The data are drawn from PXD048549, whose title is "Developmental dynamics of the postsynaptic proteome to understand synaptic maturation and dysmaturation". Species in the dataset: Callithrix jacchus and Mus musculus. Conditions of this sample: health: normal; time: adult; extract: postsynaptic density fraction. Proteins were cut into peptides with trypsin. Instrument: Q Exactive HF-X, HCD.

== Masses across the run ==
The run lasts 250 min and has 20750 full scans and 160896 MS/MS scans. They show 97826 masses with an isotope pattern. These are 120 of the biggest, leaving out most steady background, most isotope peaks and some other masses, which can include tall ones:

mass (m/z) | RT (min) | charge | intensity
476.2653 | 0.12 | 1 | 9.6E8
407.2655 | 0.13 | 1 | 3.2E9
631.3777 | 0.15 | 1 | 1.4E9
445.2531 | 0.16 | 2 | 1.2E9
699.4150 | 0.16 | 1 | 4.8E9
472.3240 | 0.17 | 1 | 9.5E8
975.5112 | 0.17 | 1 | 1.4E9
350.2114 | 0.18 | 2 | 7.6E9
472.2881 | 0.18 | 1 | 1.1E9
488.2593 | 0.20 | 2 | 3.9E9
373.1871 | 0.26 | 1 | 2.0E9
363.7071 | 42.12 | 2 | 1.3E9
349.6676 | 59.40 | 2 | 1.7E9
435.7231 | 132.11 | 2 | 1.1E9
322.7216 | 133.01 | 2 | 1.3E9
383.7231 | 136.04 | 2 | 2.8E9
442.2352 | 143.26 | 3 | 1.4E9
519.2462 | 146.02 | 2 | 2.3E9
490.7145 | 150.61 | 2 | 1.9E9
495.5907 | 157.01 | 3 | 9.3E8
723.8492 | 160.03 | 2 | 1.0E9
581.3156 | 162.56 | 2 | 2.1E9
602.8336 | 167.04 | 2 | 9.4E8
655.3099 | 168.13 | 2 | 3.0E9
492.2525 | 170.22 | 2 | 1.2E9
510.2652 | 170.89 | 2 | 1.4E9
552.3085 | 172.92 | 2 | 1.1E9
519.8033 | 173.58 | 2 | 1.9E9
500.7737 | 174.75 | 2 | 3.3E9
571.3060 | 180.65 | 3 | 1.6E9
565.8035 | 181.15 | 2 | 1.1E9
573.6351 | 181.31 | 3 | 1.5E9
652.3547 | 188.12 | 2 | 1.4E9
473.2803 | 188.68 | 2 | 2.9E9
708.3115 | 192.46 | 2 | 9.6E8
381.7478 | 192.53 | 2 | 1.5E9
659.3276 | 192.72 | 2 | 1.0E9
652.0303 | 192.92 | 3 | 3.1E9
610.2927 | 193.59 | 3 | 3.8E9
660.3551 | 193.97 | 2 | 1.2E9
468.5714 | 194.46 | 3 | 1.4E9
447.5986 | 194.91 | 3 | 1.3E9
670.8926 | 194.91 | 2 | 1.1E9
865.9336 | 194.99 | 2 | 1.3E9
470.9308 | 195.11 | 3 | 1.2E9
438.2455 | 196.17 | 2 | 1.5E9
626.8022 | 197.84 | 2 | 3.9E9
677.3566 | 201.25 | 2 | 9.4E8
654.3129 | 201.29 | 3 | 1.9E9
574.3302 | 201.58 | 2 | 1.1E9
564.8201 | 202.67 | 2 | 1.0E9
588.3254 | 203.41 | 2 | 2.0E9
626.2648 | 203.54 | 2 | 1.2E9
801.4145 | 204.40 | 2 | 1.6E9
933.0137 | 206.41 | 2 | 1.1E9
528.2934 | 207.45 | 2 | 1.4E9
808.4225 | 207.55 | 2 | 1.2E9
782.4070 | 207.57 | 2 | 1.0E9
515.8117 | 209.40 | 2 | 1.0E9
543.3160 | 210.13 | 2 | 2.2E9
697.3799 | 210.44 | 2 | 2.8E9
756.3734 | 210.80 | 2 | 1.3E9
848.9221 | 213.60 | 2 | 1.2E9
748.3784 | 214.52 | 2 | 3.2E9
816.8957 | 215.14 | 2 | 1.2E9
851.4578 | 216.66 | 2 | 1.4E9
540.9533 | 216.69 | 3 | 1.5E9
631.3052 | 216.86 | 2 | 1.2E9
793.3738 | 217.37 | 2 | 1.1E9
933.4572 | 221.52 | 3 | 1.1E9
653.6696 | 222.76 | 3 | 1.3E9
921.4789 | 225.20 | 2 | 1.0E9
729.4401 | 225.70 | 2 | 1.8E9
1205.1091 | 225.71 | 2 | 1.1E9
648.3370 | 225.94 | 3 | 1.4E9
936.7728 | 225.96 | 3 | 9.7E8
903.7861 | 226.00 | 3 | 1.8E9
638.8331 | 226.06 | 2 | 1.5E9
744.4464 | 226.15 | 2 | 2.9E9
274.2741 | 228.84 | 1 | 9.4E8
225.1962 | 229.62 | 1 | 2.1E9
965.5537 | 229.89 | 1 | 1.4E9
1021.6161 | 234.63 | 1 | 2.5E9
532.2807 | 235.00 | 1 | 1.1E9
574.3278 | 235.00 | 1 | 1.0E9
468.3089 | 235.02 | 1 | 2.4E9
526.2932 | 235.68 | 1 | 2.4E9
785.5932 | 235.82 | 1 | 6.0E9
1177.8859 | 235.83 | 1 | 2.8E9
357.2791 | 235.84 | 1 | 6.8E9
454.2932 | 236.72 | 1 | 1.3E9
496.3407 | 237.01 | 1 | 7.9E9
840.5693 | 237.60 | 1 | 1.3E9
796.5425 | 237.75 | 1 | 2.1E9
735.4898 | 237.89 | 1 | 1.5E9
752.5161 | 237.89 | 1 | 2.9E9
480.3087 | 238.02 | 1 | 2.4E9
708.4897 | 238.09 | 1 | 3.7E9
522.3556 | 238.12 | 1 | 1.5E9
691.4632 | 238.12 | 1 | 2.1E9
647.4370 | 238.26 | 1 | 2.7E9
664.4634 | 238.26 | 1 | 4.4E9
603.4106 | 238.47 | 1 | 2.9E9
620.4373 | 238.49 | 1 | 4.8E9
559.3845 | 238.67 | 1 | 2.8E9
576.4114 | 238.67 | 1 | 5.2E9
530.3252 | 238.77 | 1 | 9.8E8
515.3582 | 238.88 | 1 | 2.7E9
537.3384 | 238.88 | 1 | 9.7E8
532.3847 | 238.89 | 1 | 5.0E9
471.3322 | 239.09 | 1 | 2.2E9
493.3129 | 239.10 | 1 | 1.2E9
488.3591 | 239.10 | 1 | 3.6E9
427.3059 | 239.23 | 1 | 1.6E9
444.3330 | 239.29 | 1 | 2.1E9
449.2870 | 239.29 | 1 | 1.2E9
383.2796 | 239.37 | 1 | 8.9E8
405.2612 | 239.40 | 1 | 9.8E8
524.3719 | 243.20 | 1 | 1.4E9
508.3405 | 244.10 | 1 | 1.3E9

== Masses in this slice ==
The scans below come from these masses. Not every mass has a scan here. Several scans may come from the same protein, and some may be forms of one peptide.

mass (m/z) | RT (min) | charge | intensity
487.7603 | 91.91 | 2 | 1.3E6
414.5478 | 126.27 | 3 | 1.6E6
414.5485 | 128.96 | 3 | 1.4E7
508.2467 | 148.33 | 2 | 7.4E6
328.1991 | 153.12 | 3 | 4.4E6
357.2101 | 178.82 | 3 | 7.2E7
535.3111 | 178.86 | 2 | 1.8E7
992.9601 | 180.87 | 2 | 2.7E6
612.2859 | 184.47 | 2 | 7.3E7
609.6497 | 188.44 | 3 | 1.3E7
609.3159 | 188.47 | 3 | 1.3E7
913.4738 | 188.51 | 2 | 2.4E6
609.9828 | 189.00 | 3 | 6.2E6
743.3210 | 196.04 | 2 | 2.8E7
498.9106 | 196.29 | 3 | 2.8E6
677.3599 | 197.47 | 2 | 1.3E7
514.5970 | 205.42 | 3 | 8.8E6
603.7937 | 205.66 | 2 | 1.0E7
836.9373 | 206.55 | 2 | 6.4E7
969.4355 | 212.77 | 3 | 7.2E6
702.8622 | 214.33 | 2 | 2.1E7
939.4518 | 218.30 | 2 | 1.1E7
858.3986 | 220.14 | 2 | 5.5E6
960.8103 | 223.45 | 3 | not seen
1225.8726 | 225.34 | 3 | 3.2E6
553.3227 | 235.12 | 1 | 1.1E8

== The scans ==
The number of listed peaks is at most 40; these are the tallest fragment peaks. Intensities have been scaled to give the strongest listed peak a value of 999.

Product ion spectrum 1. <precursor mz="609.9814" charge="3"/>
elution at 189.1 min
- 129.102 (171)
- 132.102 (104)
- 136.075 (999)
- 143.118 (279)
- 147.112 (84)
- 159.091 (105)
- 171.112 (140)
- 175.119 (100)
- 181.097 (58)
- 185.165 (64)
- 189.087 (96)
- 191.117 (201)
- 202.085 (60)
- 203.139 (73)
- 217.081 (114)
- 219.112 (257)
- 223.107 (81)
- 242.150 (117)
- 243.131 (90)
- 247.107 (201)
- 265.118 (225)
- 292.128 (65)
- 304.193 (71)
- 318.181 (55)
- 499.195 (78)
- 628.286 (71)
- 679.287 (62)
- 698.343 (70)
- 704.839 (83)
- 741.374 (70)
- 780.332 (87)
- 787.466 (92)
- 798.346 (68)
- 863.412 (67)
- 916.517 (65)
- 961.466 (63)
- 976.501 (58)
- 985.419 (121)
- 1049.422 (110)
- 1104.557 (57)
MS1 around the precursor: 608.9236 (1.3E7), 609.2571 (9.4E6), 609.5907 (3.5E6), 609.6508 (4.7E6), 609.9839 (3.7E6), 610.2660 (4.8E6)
Peak assignments:
  129.102 y1-H2O
  136.075 immonium Y
  147.112 y1
  191.117 a2
  219.112 b2
  318.181 b3
  698.343 y11²⁺
  863.412 y7
  976.501 y8
  1104.557 y9
Interpretation: FAVLYQQLDEKDQTK selected as M+2
Probability correct: 0.98

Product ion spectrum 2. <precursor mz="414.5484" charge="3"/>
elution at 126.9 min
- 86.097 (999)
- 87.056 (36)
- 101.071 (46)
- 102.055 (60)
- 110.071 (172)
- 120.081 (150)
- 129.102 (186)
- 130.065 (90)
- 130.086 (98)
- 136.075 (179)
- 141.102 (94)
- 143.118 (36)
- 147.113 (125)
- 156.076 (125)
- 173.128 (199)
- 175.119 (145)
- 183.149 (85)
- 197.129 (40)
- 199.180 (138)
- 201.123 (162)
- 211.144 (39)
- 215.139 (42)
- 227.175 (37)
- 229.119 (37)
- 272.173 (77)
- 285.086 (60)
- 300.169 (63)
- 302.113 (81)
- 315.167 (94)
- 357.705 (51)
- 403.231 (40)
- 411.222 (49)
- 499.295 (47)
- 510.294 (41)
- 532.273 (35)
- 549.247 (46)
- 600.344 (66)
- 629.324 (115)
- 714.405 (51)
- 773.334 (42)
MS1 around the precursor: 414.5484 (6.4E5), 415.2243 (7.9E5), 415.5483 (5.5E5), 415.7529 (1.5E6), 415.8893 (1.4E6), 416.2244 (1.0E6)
Peak assignments:
  86.097 immonium L/I
  102.055 immonium E
  110.071 immonium H
  175.119 y1
  199.180 a2
  227.175 b2
  300.169 y3-NH3
  549.247 y5
  773.334 y7
Interpretation: LLLESHC(+58.01)AAAR
Probability correct: 0.25
Not ruled out: ILLESHC(+58.01)AAAR (0.25)
The sequence fits with Ile and with Leu.

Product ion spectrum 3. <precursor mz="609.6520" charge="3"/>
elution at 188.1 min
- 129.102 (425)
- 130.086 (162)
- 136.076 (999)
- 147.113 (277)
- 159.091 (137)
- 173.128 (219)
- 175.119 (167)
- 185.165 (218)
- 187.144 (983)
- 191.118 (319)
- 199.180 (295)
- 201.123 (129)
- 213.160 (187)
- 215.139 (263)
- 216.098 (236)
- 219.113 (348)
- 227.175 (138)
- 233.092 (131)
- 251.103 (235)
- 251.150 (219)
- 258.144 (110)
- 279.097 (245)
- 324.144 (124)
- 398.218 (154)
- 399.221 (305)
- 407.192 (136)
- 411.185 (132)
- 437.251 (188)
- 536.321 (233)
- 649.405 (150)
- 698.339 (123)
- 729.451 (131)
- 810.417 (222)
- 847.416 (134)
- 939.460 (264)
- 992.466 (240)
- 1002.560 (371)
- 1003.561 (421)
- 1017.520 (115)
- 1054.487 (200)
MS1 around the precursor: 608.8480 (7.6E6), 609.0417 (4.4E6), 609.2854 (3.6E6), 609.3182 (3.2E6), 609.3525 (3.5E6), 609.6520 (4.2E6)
Peak assignments:
  129.102 y1-H2O
  130.086 y1-NH3
  136.076 immonium Y
  147.113 y1
  191.118 a2
  219.113 b2
  698.339 y11²⁺
Interpretation: FAVLYQQLDEKDQTK selected as M+1
Probability correct: 0.60

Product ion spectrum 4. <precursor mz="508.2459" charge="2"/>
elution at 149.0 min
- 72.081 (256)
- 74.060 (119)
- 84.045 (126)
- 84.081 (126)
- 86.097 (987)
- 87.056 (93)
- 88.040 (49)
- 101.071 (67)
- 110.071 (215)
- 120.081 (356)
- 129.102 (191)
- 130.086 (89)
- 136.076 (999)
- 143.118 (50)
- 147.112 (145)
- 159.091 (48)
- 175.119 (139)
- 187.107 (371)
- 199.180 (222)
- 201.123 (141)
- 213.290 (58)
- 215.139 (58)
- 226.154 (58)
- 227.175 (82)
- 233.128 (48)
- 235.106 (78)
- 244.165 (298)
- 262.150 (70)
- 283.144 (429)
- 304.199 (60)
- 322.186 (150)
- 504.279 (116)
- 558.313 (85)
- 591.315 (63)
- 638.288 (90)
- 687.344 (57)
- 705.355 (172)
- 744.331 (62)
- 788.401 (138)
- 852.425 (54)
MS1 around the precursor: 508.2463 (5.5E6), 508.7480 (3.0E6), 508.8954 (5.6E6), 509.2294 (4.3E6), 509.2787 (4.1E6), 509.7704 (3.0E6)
Peak assignments:
  84.081 immonium K-NH3
  87.056 immonium N
  120.081 immonium F
  129.102 y1-H2O
  130.086 y1-NH3
  136.076 immonium Y
  147.112 y1
  226.154 y2-H2O
  244.165 y2
  283.144 a2
  504.279 y4
  591.315 y5
  687.344 y6-H2O
  705.355 y6
  852.425 y7
Interpretation: YFNSPYPK
Probability correct: 0.99

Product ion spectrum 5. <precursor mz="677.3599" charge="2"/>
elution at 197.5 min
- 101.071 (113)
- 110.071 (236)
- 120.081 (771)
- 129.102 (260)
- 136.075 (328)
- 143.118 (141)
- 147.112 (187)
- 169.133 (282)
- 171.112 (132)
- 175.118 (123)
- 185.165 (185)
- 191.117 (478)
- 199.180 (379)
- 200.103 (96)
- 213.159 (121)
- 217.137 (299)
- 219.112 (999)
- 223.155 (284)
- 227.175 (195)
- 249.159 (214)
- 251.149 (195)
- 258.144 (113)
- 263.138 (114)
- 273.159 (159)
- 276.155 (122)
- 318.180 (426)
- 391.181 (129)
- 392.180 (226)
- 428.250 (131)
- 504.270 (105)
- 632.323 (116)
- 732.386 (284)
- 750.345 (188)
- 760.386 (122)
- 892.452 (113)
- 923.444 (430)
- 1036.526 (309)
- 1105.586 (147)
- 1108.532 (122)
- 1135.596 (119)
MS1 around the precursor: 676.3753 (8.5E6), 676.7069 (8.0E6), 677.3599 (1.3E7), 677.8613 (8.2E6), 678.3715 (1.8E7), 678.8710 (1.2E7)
Peak assignments:
  101.071 immonium Q
  120.081 immonium F
  129.102 y1-H2O
  136.075 immonium Y
  143.118 int AV-CO
  147.112 y1
  171.112 int AV
  185.165 int VL-CO
  191.117 a2
  213.159 int VL
  219.112 b2
  258.144 y2-H2O
  276.155 y2
  318.180 b3
  391.181 y3
  504.270 y4
  632.323 y5
  760.386 y6
  923.444 y7
  1036.526 y8
  1135.596 y9
Interpretation: FAVLYQQLDEK
Probability correct: 0.90

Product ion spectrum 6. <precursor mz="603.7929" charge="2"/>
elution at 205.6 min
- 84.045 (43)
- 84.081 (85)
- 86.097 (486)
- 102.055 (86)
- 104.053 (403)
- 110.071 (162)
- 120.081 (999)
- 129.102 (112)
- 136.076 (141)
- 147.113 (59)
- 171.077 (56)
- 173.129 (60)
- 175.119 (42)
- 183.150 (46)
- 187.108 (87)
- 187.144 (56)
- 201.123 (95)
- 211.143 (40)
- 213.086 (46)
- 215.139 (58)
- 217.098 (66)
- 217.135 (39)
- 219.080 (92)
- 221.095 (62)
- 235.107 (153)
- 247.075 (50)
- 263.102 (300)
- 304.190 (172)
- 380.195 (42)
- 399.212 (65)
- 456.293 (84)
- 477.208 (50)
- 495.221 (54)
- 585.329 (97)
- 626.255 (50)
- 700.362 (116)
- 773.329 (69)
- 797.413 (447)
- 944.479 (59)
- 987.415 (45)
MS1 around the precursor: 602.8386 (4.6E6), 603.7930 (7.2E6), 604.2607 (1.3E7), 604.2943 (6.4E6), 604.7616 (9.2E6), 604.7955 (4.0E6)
Peak assignments:
  84.045 immonium E-H2O
  86.097 immonium L/I
  102.055 immonium E
  120.081 immonium F
  187.108 y2
  213.086 int PD
  235.107 a2
  263.102 b2
  399.212 y7²⁺
  456.293 y4
  585.329 y5
  700.362 y6
  797.413 y7
  944.479 y8
Interpretation: FDFPDELRPA
Probability correct: 0.99

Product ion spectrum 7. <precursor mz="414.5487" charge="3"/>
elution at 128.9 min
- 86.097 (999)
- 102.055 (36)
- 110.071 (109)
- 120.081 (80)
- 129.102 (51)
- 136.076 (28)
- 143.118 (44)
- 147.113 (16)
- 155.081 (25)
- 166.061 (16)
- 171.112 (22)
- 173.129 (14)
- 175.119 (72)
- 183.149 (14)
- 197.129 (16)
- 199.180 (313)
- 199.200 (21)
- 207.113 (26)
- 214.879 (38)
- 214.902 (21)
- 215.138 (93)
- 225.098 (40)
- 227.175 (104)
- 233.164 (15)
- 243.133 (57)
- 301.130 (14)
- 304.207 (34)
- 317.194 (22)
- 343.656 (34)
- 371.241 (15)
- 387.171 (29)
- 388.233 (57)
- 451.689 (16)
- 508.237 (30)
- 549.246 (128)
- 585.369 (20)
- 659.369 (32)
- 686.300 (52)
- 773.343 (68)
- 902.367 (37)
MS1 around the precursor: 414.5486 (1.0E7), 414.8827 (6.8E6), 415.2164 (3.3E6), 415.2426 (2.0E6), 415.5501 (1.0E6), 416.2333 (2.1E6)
Peak assignments:
  86.097 immonium L/I
  102.055 immonium E
  110.071 immonium H
  175.119 y1
  199.180 a2
  215.138 int LE-CO
  225.098 int SH
  227.175 b2
  243.133 int LE
  317.194 y3
  343.656 y6²⁺
  387.171 y7²⁺
  388.233 y4
  451.689 y8²⁺
  508.237 y9²⁺
  549.246 y5
  686.300 y6
  773.343 y7
  902.367 y8
Interpretation: LLLESHC(+58.01)AAAR
Probability correct: 0.50
Not ruled out: ILLESHC(+58.01)AAAR (0.50)
The sequence fits with Ile and with Leu.

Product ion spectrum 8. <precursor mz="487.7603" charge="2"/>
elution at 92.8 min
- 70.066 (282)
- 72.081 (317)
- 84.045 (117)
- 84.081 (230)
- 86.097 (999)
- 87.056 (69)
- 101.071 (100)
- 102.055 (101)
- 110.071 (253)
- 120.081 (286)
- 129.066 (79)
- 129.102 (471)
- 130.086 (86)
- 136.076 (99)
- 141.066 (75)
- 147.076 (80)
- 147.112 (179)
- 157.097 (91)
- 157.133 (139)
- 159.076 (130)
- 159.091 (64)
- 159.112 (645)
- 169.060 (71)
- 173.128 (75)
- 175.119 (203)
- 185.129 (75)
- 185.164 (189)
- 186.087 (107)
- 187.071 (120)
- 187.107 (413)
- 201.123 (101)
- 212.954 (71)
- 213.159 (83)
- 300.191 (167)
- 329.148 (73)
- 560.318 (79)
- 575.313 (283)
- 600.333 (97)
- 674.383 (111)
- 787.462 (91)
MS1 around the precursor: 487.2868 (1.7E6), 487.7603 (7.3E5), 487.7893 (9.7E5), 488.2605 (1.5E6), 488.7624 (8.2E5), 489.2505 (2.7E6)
Peak assignments:
  70.066 immonium P
  84.045 immonium E-H2O
  84.081 immonium K-NH3
  86.097 immonium L/I
  102.055 immonium E
  129.102 y1-H2O
  130.086 y1-NH3
  147.076 a2
  147.112 y1
  187.107 y2-NH3
  600.333 y6
Interpretation: SSLSPELGGK
Probability correct: 0.45

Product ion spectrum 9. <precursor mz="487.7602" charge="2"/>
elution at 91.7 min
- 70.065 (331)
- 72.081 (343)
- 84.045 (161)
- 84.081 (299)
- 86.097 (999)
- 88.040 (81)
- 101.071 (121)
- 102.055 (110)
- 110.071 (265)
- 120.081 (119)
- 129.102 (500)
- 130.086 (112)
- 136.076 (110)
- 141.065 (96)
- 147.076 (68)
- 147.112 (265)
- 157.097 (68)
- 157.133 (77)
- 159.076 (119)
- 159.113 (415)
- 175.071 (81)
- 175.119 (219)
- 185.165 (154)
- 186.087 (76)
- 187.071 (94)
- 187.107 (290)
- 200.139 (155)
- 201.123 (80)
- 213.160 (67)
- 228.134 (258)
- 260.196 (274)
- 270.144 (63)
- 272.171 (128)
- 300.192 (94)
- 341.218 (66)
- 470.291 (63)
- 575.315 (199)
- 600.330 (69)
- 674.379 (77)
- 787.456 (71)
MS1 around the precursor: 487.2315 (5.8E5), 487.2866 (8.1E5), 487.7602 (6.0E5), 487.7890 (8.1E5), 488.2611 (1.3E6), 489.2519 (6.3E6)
Peak assignments:
  70.065 immonium P
  84.045 immonium E-H2O
  84.081 immonium K-NH3
  86.097 immonium L/I
  102.055 immonium E
  129.102 y1-H2O
  130.086 y1-NH3
  147.076 a2
  147.112 y1
  175.071 b2
  187.107 y2-NH3
  228.134 int LGG
  270.144 b3-H2O
  600.330 y6
Interpretation: SSLSPELGGK
Probability correct: 0.60

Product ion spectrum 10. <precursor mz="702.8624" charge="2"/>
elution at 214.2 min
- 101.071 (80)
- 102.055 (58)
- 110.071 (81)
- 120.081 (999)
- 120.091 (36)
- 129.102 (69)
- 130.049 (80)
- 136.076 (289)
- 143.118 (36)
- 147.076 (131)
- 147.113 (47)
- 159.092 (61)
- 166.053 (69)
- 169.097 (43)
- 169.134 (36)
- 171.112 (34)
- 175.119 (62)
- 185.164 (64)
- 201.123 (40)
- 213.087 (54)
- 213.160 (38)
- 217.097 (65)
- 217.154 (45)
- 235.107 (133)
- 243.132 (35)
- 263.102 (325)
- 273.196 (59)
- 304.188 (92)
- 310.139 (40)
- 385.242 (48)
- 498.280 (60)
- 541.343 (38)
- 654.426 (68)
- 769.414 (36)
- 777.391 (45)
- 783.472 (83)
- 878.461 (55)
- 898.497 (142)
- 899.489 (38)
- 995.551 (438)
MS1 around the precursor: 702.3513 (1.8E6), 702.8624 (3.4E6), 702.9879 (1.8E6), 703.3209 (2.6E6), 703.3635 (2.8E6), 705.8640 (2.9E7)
Relative to scan 6, the neutral mass is about 198.14 Da heavier. The peaks in common include that scan's b2. Shifted by that mass: that scan's y2 to 385.242 (y4 here), y4 to 654.426 (y6 here), y5 to 783.472 (y7 here), y6 to 898.497 (y8 here), y7 to 995.551 (y9 here).
Peak assignments:
  102.055 immonium E
  120.081 immonium F
  143.118 int AV-CO
  169.097 int PA
  171.112 int AV
  213.087 int PD
  217.154 y2
  235.107 a2
  243.132 int EL
  263.102 b2
  385.242 y4
  498.280 y9²⁺
  541.343 y5
  654.426 y6
  783.472 y7
  898.497 y8
  995.551 y9
Interpretation: FDFPDELRPAVV
Probability correct: 0.99

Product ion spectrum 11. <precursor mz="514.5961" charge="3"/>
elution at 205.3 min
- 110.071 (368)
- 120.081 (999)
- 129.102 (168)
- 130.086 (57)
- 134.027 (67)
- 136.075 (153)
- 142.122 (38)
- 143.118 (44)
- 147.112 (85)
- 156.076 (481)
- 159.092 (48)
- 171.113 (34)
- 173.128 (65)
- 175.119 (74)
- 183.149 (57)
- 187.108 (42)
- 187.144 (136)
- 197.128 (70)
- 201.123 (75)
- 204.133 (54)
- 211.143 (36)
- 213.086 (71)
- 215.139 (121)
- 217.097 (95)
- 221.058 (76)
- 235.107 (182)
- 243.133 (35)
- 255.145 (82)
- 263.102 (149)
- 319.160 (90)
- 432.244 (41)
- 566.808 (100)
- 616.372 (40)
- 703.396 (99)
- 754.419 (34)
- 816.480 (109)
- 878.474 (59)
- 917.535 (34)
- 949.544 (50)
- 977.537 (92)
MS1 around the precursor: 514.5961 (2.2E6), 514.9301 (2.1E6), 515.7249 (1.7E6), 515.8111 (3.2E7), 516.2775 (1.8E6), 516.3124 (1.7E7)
Peak assignments:
  110.071 immonium H
  120.081 immonium F
  143.118 int AV-CO
  156.076 y1
  171.113 int AV
  213.086 int PD
  215.139 int EL-CO
  235.107 a2
  243.133 int EL
  255.145 y2
  263.102 b2
  566.808 y10²⁺
Interpretation: FDFPDELRPAVVH
Probability correct: 0.65

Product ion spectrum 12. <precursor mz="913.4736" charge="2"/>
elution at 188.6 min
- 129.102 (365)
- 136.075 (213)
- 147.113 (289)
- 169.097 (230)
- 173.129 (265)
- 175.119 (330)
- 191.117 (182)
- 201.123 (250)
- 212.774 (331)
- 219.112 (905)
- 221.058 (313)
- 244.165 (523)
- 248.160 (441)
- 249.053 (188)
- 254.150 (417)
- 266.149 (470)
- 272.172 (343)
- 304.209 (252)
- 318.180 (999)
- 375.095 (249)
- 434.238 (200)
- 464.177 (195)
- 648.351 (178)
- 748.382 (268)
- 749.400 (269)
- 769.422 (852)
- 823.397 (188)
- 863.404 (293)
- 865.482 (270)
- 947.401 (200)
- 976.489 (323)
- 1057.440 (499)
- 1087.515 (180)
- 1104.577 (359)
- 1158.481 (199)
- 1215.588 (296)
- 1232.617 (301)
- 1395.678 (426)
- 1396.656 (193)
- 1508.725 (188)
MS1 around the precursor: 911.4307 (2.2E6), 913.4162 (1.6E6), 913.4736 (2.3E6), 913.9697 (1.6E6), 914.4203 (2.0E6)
Relative to scan 5, the neutral mass is about 472.23 Da heavier. Shared peaks include that scan's b2, b3 and y1. Moved by the same mass: scan 5's y2 to 748.382 (y6 here), y3 to 863.404 (y7 here), y4 to 976.489 (y8 here), y6 to 1232.617 (y10 here), y7 to 1395.678 (y11 here).
Peak assignments:
  129.102 y1-H2O
  136.075 immonium Y
  147.113 y1
  191.117 a2
  219.112 b2
  248.160 y2
  318.180 b3
  748.382 y6
  863.404 y7
  976.489 y8
  1087.515 y9-NH3
  1215.588 y10-NH3
  1232.617 y10
  1395.678 y11
Interpretation: FAVLYQQLDEKDQTK
Probability correct: 0.99

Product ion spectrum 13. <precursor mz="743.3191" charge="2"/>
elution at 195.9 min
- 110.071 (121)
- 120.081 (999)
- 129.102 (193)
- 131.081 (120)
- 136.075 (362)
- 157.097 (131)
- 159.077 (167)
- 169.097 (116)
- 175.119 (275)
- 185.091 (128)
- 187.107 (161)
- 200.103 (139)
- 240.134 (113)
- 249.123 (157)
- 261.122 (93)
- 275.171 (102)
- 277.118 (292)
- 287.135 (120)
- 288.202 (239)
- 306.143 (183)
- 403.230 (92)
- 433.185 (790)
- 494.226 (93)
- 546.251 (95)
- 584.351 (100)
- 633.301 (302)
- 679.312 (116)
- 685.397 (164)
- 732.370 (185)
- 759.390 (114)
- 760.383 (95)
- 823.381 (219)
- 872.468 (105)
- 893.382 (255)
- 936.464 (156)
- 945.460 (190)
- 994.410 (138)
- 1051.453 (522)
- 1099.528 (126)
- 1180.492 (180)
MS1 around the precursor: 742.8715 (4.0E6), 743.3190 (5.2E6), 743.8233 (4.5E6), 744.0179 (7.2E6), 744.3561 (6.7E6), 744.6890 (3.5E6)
Peak assignments:
  120.081 immonium F
  131.081 a2
  159.077 b2
  169.097 int VS-H2O
  175.119 y1
  187.107 int VS
  249.123 int FE-CO
  277.118 int FE
  306.143 b3
  433.185 y3
  633.301 y5
  732.370 y6
  893.382 y7
  1051.453 y9
  1180.492 y10
Interpretation: SAFEGTC(+58.01)VSIPC(+58.01)R
Probability correct: 0.99

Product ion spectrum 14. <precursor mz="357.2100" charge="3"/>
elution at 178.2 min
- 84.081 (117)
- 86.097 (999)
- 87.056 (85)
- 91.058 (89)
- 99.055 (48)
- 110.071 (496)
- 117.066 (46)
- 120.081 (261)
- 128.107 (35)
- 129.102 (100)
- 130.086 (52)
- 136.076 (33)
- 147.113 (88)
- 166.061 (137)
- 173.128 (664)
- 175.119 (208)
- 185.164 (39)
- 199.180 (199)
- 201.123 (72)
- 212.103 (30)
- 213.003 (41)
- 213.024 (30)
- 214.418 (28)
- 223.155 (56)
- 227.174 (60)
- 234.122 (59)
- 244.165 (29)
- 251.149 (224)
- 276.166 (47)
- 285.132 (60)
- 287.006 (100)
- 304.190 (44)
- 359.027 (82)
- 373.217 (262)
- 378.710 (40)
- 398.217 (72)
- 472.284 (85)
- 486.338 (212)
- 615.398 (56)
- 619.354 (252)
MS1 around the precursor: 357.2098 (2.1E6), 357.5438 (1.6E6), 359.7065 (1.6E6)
Peak assignments:
  86.097 immonium L/I
  110.071 immonium H
  120.081 immonium F
  173.128 a2
  175.119 y1
  199.180 int LL-CO
  201.123 b2
  223.155 int LH-CO
  227.174 int LL
  251.149 int LH
  276.166 y2
  285.132 int HF
  373.217 y3
  378.710 y6²⁺
  398.217 int LHF
  472.284 y4
  619.354 y5
Interpretation: SLLHFVPTR
Probability correct: 0.99

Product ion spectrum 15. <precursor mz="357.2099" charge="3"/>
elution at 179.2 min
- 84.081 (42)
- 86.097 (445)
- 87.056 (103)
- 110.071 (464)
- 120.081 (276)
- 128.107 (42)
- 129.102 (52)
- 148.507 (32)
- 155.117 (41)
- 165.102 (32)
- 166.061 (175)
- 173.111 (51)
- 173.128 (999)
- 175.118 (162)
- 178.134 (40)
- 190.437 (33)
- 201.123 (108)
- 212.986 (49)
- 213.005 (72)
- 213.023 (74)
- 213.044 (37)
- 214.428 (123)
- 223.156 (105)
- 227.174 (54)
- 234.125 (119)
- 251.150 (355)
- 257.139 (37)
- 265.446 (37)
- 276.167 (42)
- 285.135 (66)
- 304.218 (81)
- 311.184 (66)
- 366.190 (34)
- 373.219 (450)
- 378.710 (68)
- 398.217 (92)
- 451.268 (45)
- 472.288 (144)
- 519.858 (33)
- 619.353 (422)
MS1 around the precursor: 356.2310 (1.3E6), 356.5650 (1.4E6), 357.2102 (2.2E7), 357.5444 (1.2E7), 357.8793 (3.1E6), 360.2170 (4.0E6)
The same precursor as scan 14. Recurring here: scan 14's b2, y1, y2, y3, y4, y5 and y6²⁺.
Peak assignments:
  86.097 immonium L/I
  110.071 immonium H
  120.081 immonium F
  173.128 a2
  175.118 y1
  201.123 b2
  223.156 int LH-CO
  227.174 int LL
  251.150 int LH
  257.139 int HF-CO
  276.167 y2
  285.135 int HF
  373.219 y3
  378.710 y6²⁺
  398.217 int LHF
  451.268 b4
  472.288 y4
  619.353 y5
Interpretation: SLLHFVPTR
Probability correct: 0.99

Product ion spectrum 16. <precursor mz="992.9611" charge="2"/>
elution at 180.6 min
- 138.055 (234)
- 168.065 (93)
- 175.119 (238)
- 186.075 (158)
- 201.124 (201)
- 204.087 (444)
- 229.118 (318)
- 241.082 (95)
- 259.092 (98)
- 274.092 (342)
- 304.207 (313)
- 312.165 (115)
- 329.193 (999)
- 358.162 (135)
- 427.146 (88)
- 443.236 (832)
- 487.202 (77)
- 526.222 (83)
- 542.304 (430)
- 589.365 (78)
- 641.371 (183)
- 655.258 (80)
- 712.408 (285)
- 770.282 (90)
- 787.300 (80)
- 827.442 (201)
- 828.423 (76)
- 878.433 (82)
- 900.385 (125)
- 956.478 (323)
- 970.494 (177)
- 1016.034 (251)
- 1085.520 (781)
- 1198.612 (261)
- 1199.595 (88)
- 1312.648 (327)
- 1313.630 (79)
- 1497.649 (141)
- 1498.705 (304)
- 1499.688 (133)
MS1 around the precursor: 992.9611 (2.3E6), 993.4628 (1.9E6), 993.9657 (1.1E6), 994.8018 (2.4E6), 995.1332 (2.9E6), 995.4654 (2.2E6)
Peak assignments:
  175.119 y1
  201.124 a2
  229.118 b2
  241.082 int EE-H2O
  259.092 int EE
  312.165 y3-NH3
  329.193 y3
  358.162 b3
  443.236 y4
  487.202 b4
  542.304 y5
  641.371 y6
  655.258 b6-H2O
  712.408 y7
  770.282 b7-NH3
  827.442 y8
  900.385 b8
  956.478 y9
  1085.520 y10
  1198.612 y11
  1312.648 y12
  1498.705 y14
Interpretation: VEEEGENIEEDAVVNPGR
Probability correct: 0.99

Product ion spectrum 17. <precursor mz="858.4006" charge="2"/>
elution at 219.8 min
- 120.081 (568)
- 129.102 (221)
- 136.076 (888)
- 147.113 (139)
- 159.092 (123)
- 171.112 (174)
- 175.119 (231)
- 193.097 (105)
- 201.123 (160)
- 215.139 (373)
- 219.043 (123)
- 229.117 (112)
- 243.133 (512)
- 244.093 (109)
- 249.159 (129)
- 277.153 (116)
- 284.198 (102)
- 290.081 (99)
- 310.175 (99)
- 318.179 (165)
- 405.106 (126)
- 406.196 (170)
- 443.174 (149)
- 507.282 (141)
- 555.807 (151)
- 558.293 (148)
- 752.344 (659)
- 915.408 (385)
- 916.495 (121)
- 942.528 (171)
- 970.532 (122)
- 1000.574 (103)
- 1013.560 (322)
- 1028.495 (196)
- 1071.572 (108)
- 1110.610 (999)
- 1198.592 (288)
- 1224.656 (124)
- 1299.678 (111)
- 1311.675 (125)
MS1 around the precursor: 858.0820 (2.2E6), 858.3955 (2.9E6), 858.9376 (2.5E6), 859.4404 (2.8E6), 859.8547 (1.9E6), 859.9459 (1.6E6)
Peak assignments:
  159.092 immonium W
  175.119 y1
  219.043 b2
  244.093 int GAD
  290.081 b3
  405.106 b4
  507.282 y8²⁺
  555.807 y9²⁺
  916.495 y7
  1013.560 y8
  1110.610 y9
  1224.656 y10
  1311.675 y11
Interpretation: C(+58.01)GADSNPPPLLTWMR
Probability correct: 0.99

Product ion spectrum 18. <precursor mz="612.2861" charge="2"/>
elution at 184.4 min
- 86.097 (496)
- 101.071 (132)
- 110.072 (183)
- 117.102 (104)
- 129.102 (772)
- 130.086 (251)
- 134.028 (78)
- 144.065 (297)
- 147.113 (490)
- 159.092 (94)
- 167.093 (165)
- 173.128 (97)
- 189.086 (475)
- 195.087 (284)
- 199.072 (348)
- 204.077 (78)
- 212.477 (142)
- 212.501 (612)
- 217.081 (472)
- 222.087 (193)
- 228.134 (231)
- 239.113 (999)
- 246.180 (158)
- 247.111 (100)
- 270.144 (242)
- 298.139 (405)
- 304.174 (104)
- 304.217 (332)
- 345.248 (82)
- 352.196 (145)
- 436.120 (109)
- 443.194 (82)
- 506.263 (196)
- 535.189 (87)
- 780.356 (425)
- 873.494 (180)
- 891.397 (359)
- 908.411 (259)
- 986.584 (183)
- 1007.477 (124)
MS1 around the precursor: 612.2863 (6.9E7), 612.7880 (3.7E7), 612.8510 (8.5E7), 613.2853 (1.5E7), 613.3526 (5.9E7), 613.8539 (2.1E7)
Peak assignments:
  86.097 immonium L/I
  101.071 immonium Q
  129.102 y1-H2O
  130.086 y1-NH3
  147.113 y1
  189.086 a2
  199.072 b2-H2O
  217.081 b2
  228.134 int VQ
  246.180 y2
  298.139 b3-H2O
  345.248 y3
  436.120 int C(+58.01)LC(+58.01)
  506.263 y4
  535.189 int C(+58.01)LC(+58.01)V
  780.356 y6
  891.397 y7-NH3
  908.411 y7
  1007.477 y8
Interpretation: DTVQC(+58.01)LC(+58.01)VVK
Probability correct: 0.99

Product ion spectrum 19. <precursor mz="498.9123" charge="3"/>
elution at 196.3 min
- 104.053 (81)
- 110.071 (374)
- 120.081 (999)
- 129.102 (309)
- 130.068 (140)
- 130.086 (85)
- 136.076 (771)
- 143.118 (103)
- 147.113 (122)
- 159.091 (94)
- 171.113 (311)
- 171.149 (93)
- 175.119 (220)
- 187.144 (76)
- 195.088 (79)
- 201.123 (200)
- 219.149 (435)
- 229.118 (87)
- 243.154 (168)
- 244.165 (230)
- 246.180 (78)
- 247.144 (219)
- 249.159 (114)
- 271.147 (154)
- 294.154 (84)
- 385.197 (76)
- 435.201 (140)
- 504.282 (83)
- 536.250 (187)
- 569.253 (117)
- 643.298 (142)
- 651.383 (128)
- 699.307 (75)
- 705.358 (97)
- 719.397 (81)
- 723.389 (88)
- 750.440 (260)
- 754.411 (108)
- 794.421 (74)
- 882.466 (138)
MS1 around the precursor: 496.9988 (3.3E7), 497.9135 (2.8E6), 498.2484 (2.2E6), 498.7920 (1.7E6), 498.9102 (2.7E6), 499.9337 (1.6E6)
Compared with scan 4, the neutral mass is about 479.24 Da heavier. Shared peaks include scan 4's y1, y2, y4 and y6.
Peak assignments:
  110.071 immonium H
  120.081 immonium F
  129.102 y1-H2O
  130.086 y1-NH3
  136.076 immonium Y
  147.113 y1
  159.091 immonium W
  195.088 b2
  244.165 y2
  294.154 b3
  504.282 y4
  643.298 b5
  705.358 y6
Interpretation: HGVWYFNSPYPK
Probability correct: 0.99

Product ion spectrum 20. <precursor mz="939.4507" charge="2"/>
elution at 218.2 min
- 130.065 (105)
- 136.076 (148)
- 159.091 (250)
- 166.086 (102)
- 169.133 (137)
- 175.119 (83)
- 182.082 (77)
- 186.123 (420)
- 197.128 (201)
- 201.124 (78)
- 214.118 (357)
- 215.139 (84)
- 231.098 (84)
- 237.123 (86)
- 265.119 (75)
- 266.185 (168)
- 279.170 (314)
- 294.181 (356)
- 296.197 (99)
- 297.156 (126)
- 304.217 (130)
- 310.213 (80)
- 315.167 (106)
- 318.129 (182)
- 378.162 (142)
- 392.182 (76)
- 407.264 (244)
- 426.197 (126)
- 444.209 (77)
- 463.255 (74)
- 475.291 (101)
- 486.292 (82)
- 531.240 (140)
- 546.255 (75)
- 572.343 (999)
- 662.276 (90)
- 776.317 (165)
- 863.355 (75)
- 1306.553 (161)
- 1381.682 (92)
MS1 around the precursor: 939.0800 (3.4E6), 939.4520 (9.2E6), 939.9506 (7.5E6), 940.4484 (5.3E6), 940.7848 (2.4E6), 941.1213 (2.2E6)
Peak assignments:
  166.086 y1
  169.133 int PV-CO
  186.123 a2
  197.128 int PV
  201.124 int VT
  214.118 b2
  231.098 int TE
  279.170 y2
  294.181 int PPV
  297.156 b3-H2O
  310.213 int PVL
  315.167 b3
  318.129 int TES
  407.264 int PPVL
  426.197 b4-H2O
  444.209 b4
  475.291 y4
  531.240 b5
  572.343 y5
  1306.553 b13
Interpretation: NVTESPSFSAGDNPPVLF
Probability correct: 0.90

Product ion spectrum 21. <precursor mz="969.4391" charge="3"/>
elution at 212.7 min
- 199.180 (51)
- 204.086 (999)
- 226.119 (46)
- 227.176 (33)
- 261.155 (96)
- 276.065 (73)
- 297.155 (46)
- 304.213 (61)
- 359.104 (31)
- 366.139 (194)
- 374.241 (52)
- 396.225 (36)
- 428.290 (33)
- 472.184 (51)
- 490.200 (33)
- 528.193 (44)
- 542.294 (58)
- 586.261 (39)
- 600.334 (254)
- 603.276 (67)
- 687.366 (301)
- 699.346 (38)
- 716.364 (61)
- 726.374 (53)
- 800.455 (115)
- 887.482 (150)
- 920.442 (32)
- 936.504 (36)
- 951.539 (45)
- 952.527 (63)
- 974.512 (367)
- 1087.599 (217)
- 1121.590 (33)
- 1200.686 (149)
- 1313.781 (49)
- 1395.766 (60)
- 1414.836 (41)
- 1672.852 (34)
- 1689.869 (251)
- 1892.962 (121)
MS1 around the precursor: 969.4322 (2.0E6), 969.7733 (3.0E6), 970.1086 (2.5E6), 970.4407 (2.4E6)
Peak assignments:
  199.180 int LL-CO
  204.086 HexNAc
  227.176 int LL
  261.155 y3
  276.065 b2
  359.104 b3-H2O
  366.139 HexHexNAc
  374.241 y4
  472.184 b4-H2O
  490.200 b4
  528.193 Hex2HexNAc
  586.261 b5-NH3
  600.334 y6
  603.276 b5
  687.366 y7
  699.346 b6-NH3
  716.364 b6
  800.455 y8
  887.482 y9
  974.512 y10
  1087.599 y11
  1200.686 y12
  1313.781 y13
  1689.869 Y0
  1892.962 Y1
Interpretation: N(+1216.42)C(+58.01)TLLLSSLSPELGGK
Probability correct: 0.90

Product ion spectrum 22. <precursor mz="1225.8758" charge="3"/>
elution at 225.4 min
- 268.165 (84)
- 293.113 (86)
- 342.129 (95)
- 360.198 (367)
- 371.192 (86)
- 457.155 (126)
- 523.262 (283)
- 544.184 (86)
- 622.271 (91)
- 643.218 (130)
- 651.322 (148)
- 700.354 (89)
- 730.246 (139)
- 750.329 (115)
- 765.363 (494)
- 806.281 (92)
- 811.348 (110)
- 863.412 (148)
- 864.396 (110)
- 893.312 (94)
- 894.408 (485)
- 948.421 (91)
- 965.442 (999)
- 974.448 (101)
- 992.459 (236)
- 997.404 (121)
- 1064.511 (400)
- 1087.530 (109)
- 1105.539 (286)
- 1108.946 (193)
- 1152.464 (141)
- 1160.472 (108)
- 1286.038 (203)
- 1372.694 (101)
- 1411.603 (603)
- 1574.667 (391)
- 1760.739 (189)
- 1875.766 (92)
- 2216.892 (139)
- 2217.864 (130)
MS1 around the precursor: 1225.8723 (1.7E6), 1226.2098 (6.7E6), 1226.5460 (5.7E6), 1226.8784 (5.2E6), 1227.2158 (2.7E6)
Peak assignments:
  268.165 int PAV
  293.113 b2
  342.129 int PED
  360.198 y3
  371.192 int ELQ
  457.155 int PEDD
  523.262 y4
  622.271 b5
  643.218 int PEDDGE
  651.322 y5
  750.329 b6
  765.363 y6
  863.412 b7
  894.408 y7
  948.421 y8-NH3
  965.442 y8
  974.448 b8-H2O
  992.459 b8
  1064.511 y9
  1087.530 b9-H2O
  1105.539 b9
  1108.946 y18²⁺
  1152.464 y19²⁺
  1286.038 y22²⁺
  1372.694 b12
  1411.603 y11
  1574.667 y12
  1760.739 y14
  1875.766 y15
  2216.892 y18
Interpretation: YESELQLELPAVSPEDDGEYWC(+58.01)VAENQYGQR
Probability correct: 0.99

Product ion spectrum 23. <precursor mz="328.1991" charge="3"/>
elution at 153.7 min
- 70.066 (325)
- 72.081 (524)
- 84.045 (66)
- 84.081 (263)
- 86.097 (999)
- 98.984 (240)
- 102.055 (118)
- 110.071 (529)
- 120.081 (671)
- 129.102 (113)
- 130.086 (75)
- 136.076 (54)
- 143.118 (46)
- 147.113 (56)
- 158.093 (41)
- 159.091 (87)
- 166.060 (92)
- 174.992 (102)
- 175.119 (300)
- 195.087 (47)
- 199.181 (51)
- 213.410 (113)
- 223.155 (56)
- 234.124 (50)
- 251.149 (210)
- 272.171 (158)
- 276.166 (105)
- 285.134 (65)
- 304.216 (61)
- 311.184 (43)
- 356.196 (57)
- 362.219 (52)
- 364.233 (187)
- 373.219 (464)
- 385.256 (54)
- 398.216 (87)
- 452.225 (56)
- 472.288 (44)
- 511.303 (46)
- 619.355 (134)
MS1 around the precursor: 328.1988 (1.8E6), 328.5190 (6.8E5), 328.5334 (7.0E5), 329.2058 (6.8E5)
Compared with scan 15, the neutral mass is about 87.03 Da lighter. Recurring here: that scan's y1, y2, y3, y4 and y5. Moved by the same mass: scan 15's b4 to 364.233 (b3 here).
Peak assignments:
  70.066 immonium P
  72.081 immonium V
  86.097 immonium L/I
  110.071 immonium H
  120.081 immonium F
  158.093 y1-NH3
  175.119 y1
  199.181 a2
  223.155 int LH-CO
  251.149 int LH
  276.166 y2
  285.134 int HF
  356.196 y3-NH3
  364.233 b3
  373.219 y3
  398.216 int LHF
  472.288 y4
  511.303 b4
  619.355 y5
Interpretation: LLHFVPTR
Probability correct: 0.98

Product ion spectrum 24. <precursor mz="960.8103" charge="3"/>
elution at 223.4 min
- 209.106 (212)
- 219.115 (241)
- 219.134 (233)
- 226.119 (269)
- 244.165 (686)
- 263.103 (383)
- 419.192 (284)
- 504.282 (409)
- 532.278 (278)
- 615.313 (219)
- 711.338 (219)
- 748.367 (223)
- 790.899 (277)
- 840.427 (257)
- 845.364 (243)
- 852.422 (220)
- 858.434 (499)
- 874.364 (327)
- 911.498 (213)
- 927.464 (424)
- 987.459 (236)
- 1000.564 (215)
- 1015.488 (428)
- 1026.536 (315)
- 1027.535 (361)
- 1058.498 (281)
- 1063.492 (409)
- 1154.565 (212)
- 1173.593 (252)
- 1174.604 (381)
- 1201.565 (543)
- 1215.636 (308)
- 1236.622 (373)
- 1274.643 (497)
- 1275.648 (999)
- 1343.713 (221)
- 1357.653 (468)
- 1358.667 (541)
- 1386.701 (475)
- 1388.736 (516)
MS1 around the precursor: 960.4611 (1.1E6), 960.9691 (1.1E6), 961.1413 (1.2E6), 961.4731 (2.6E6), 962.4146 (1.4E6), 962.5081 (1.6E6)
Against scan 4, this peptide measures about 1864.93 Da heavier. Recurring here: that scan's y2, y4 and y7.
Peak assignments:
  244.165 y2
  263.103 b2
  504.282 y4
  790.899 b14²⁺
  840.427 b15²⁺
  852.422 y7
  1015.488 y8
  1201.565 y9
  1357.653 y11
  1358.667 y11 isotope
  1386.701 b12
Interpretation: FDFPDELRPAVVHGVWYFNSPYPK
Probability correct: 0.90

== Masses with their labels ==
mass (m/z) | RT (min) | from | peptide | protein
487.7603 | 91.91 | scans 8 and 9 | SSLSPELGGK (uncertain) | MAG, if the peptide is right
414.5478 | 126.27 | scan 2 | LLLESHC(+58.01)AAAR (only a guess) | MAG, if the peptide is right
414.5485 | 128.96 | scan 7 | LLLESHC(+58.01)AAAR (I or L uncertain) | MAG
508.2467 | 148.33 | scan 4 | YFNSPYPK | MAG
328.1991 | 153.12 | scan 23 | LLHFVPTR | MAG
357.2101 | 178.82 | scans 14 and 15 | SLLHFVPTR | MAG
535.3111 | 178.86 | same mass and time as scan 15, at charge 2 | SLLHFVPTR | MAG
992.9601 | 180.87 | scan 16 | VEEEGENIEEDAVVNPGR | PTPRZ1
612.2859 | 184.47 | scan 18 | DTVQC(+58.01)LC(+58.01)VVK | MAG
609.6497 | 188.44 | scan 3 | FAVLYQQLDEKDQTK selected as M+1 (uncertain) | PTPRZ1, if the peptide is right
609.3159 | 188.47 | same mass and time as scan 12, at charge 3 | FAVLYQQLDEKDQTK | PTPRZ1
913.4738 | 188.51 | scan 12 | FAVLYQQLDEKDQTK | PTPRZ1
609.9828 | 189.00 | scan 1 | FAVLYQQLDEKDQTK selected as M+2 | PTPRZ1
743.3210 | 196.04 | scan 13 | SAFEGTC(+58.01)VSIPC(+58.01)R | MAG
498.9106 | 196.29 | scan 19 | HGVWYFNSPYPK | MAG
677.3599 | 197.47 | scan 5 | FAVLYQQLDEK | PTPRZ1
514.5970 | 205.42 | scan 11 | FDFPDELRPAVVH (uncertain) | MAG, if the peptide is right
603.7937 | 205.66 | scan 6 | FDFPDELRPA | MAG
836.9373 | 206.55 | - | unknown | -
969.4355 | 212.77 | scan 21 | N(+1216.42)C(+58.01)TLLLSSLSPELGGK | MAG
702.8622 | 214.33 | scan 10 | FDFPDELRPAVV | MAG
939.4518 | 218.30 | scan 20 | NVTESPSFSAGDNPPVLF | MAG
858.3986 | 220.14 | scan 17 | C(+58.01)GADSNPPPLLTWMR | MAG
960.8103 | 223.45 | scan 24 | FDFPDELRPAVVHGVWYFNSPYPK | MAG
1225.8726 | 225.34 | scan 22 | YESELQLELPAVSPEDDGEYWC(+58.01)VAENQYGQR | MAG
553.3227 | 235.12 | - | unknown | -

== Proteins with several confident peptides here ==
- Scans 1, 5, 12 and 16: 3 peptides of Receptor-type tyrosine-protein phosphatase zeta (PTPRZ1, U3EA21). These scans cover residues 346-360 and 430-447 of its 2328 residues. Scan 3 may belong here too.
- Scans 4, 6, 7, 10, 13, 14, 15, 17, 18, 19, 20, 21, 22, 23 and 24: 14 peptides of Myelin-associated glycoprotein (MAG, U3D298). These scans cover residues 31-67, 99-114, 200-208, 261-275, 371-401, 415-435 and 541-558 of its 626 residues. Scans 2, 8, 9 and 11 may belong here too.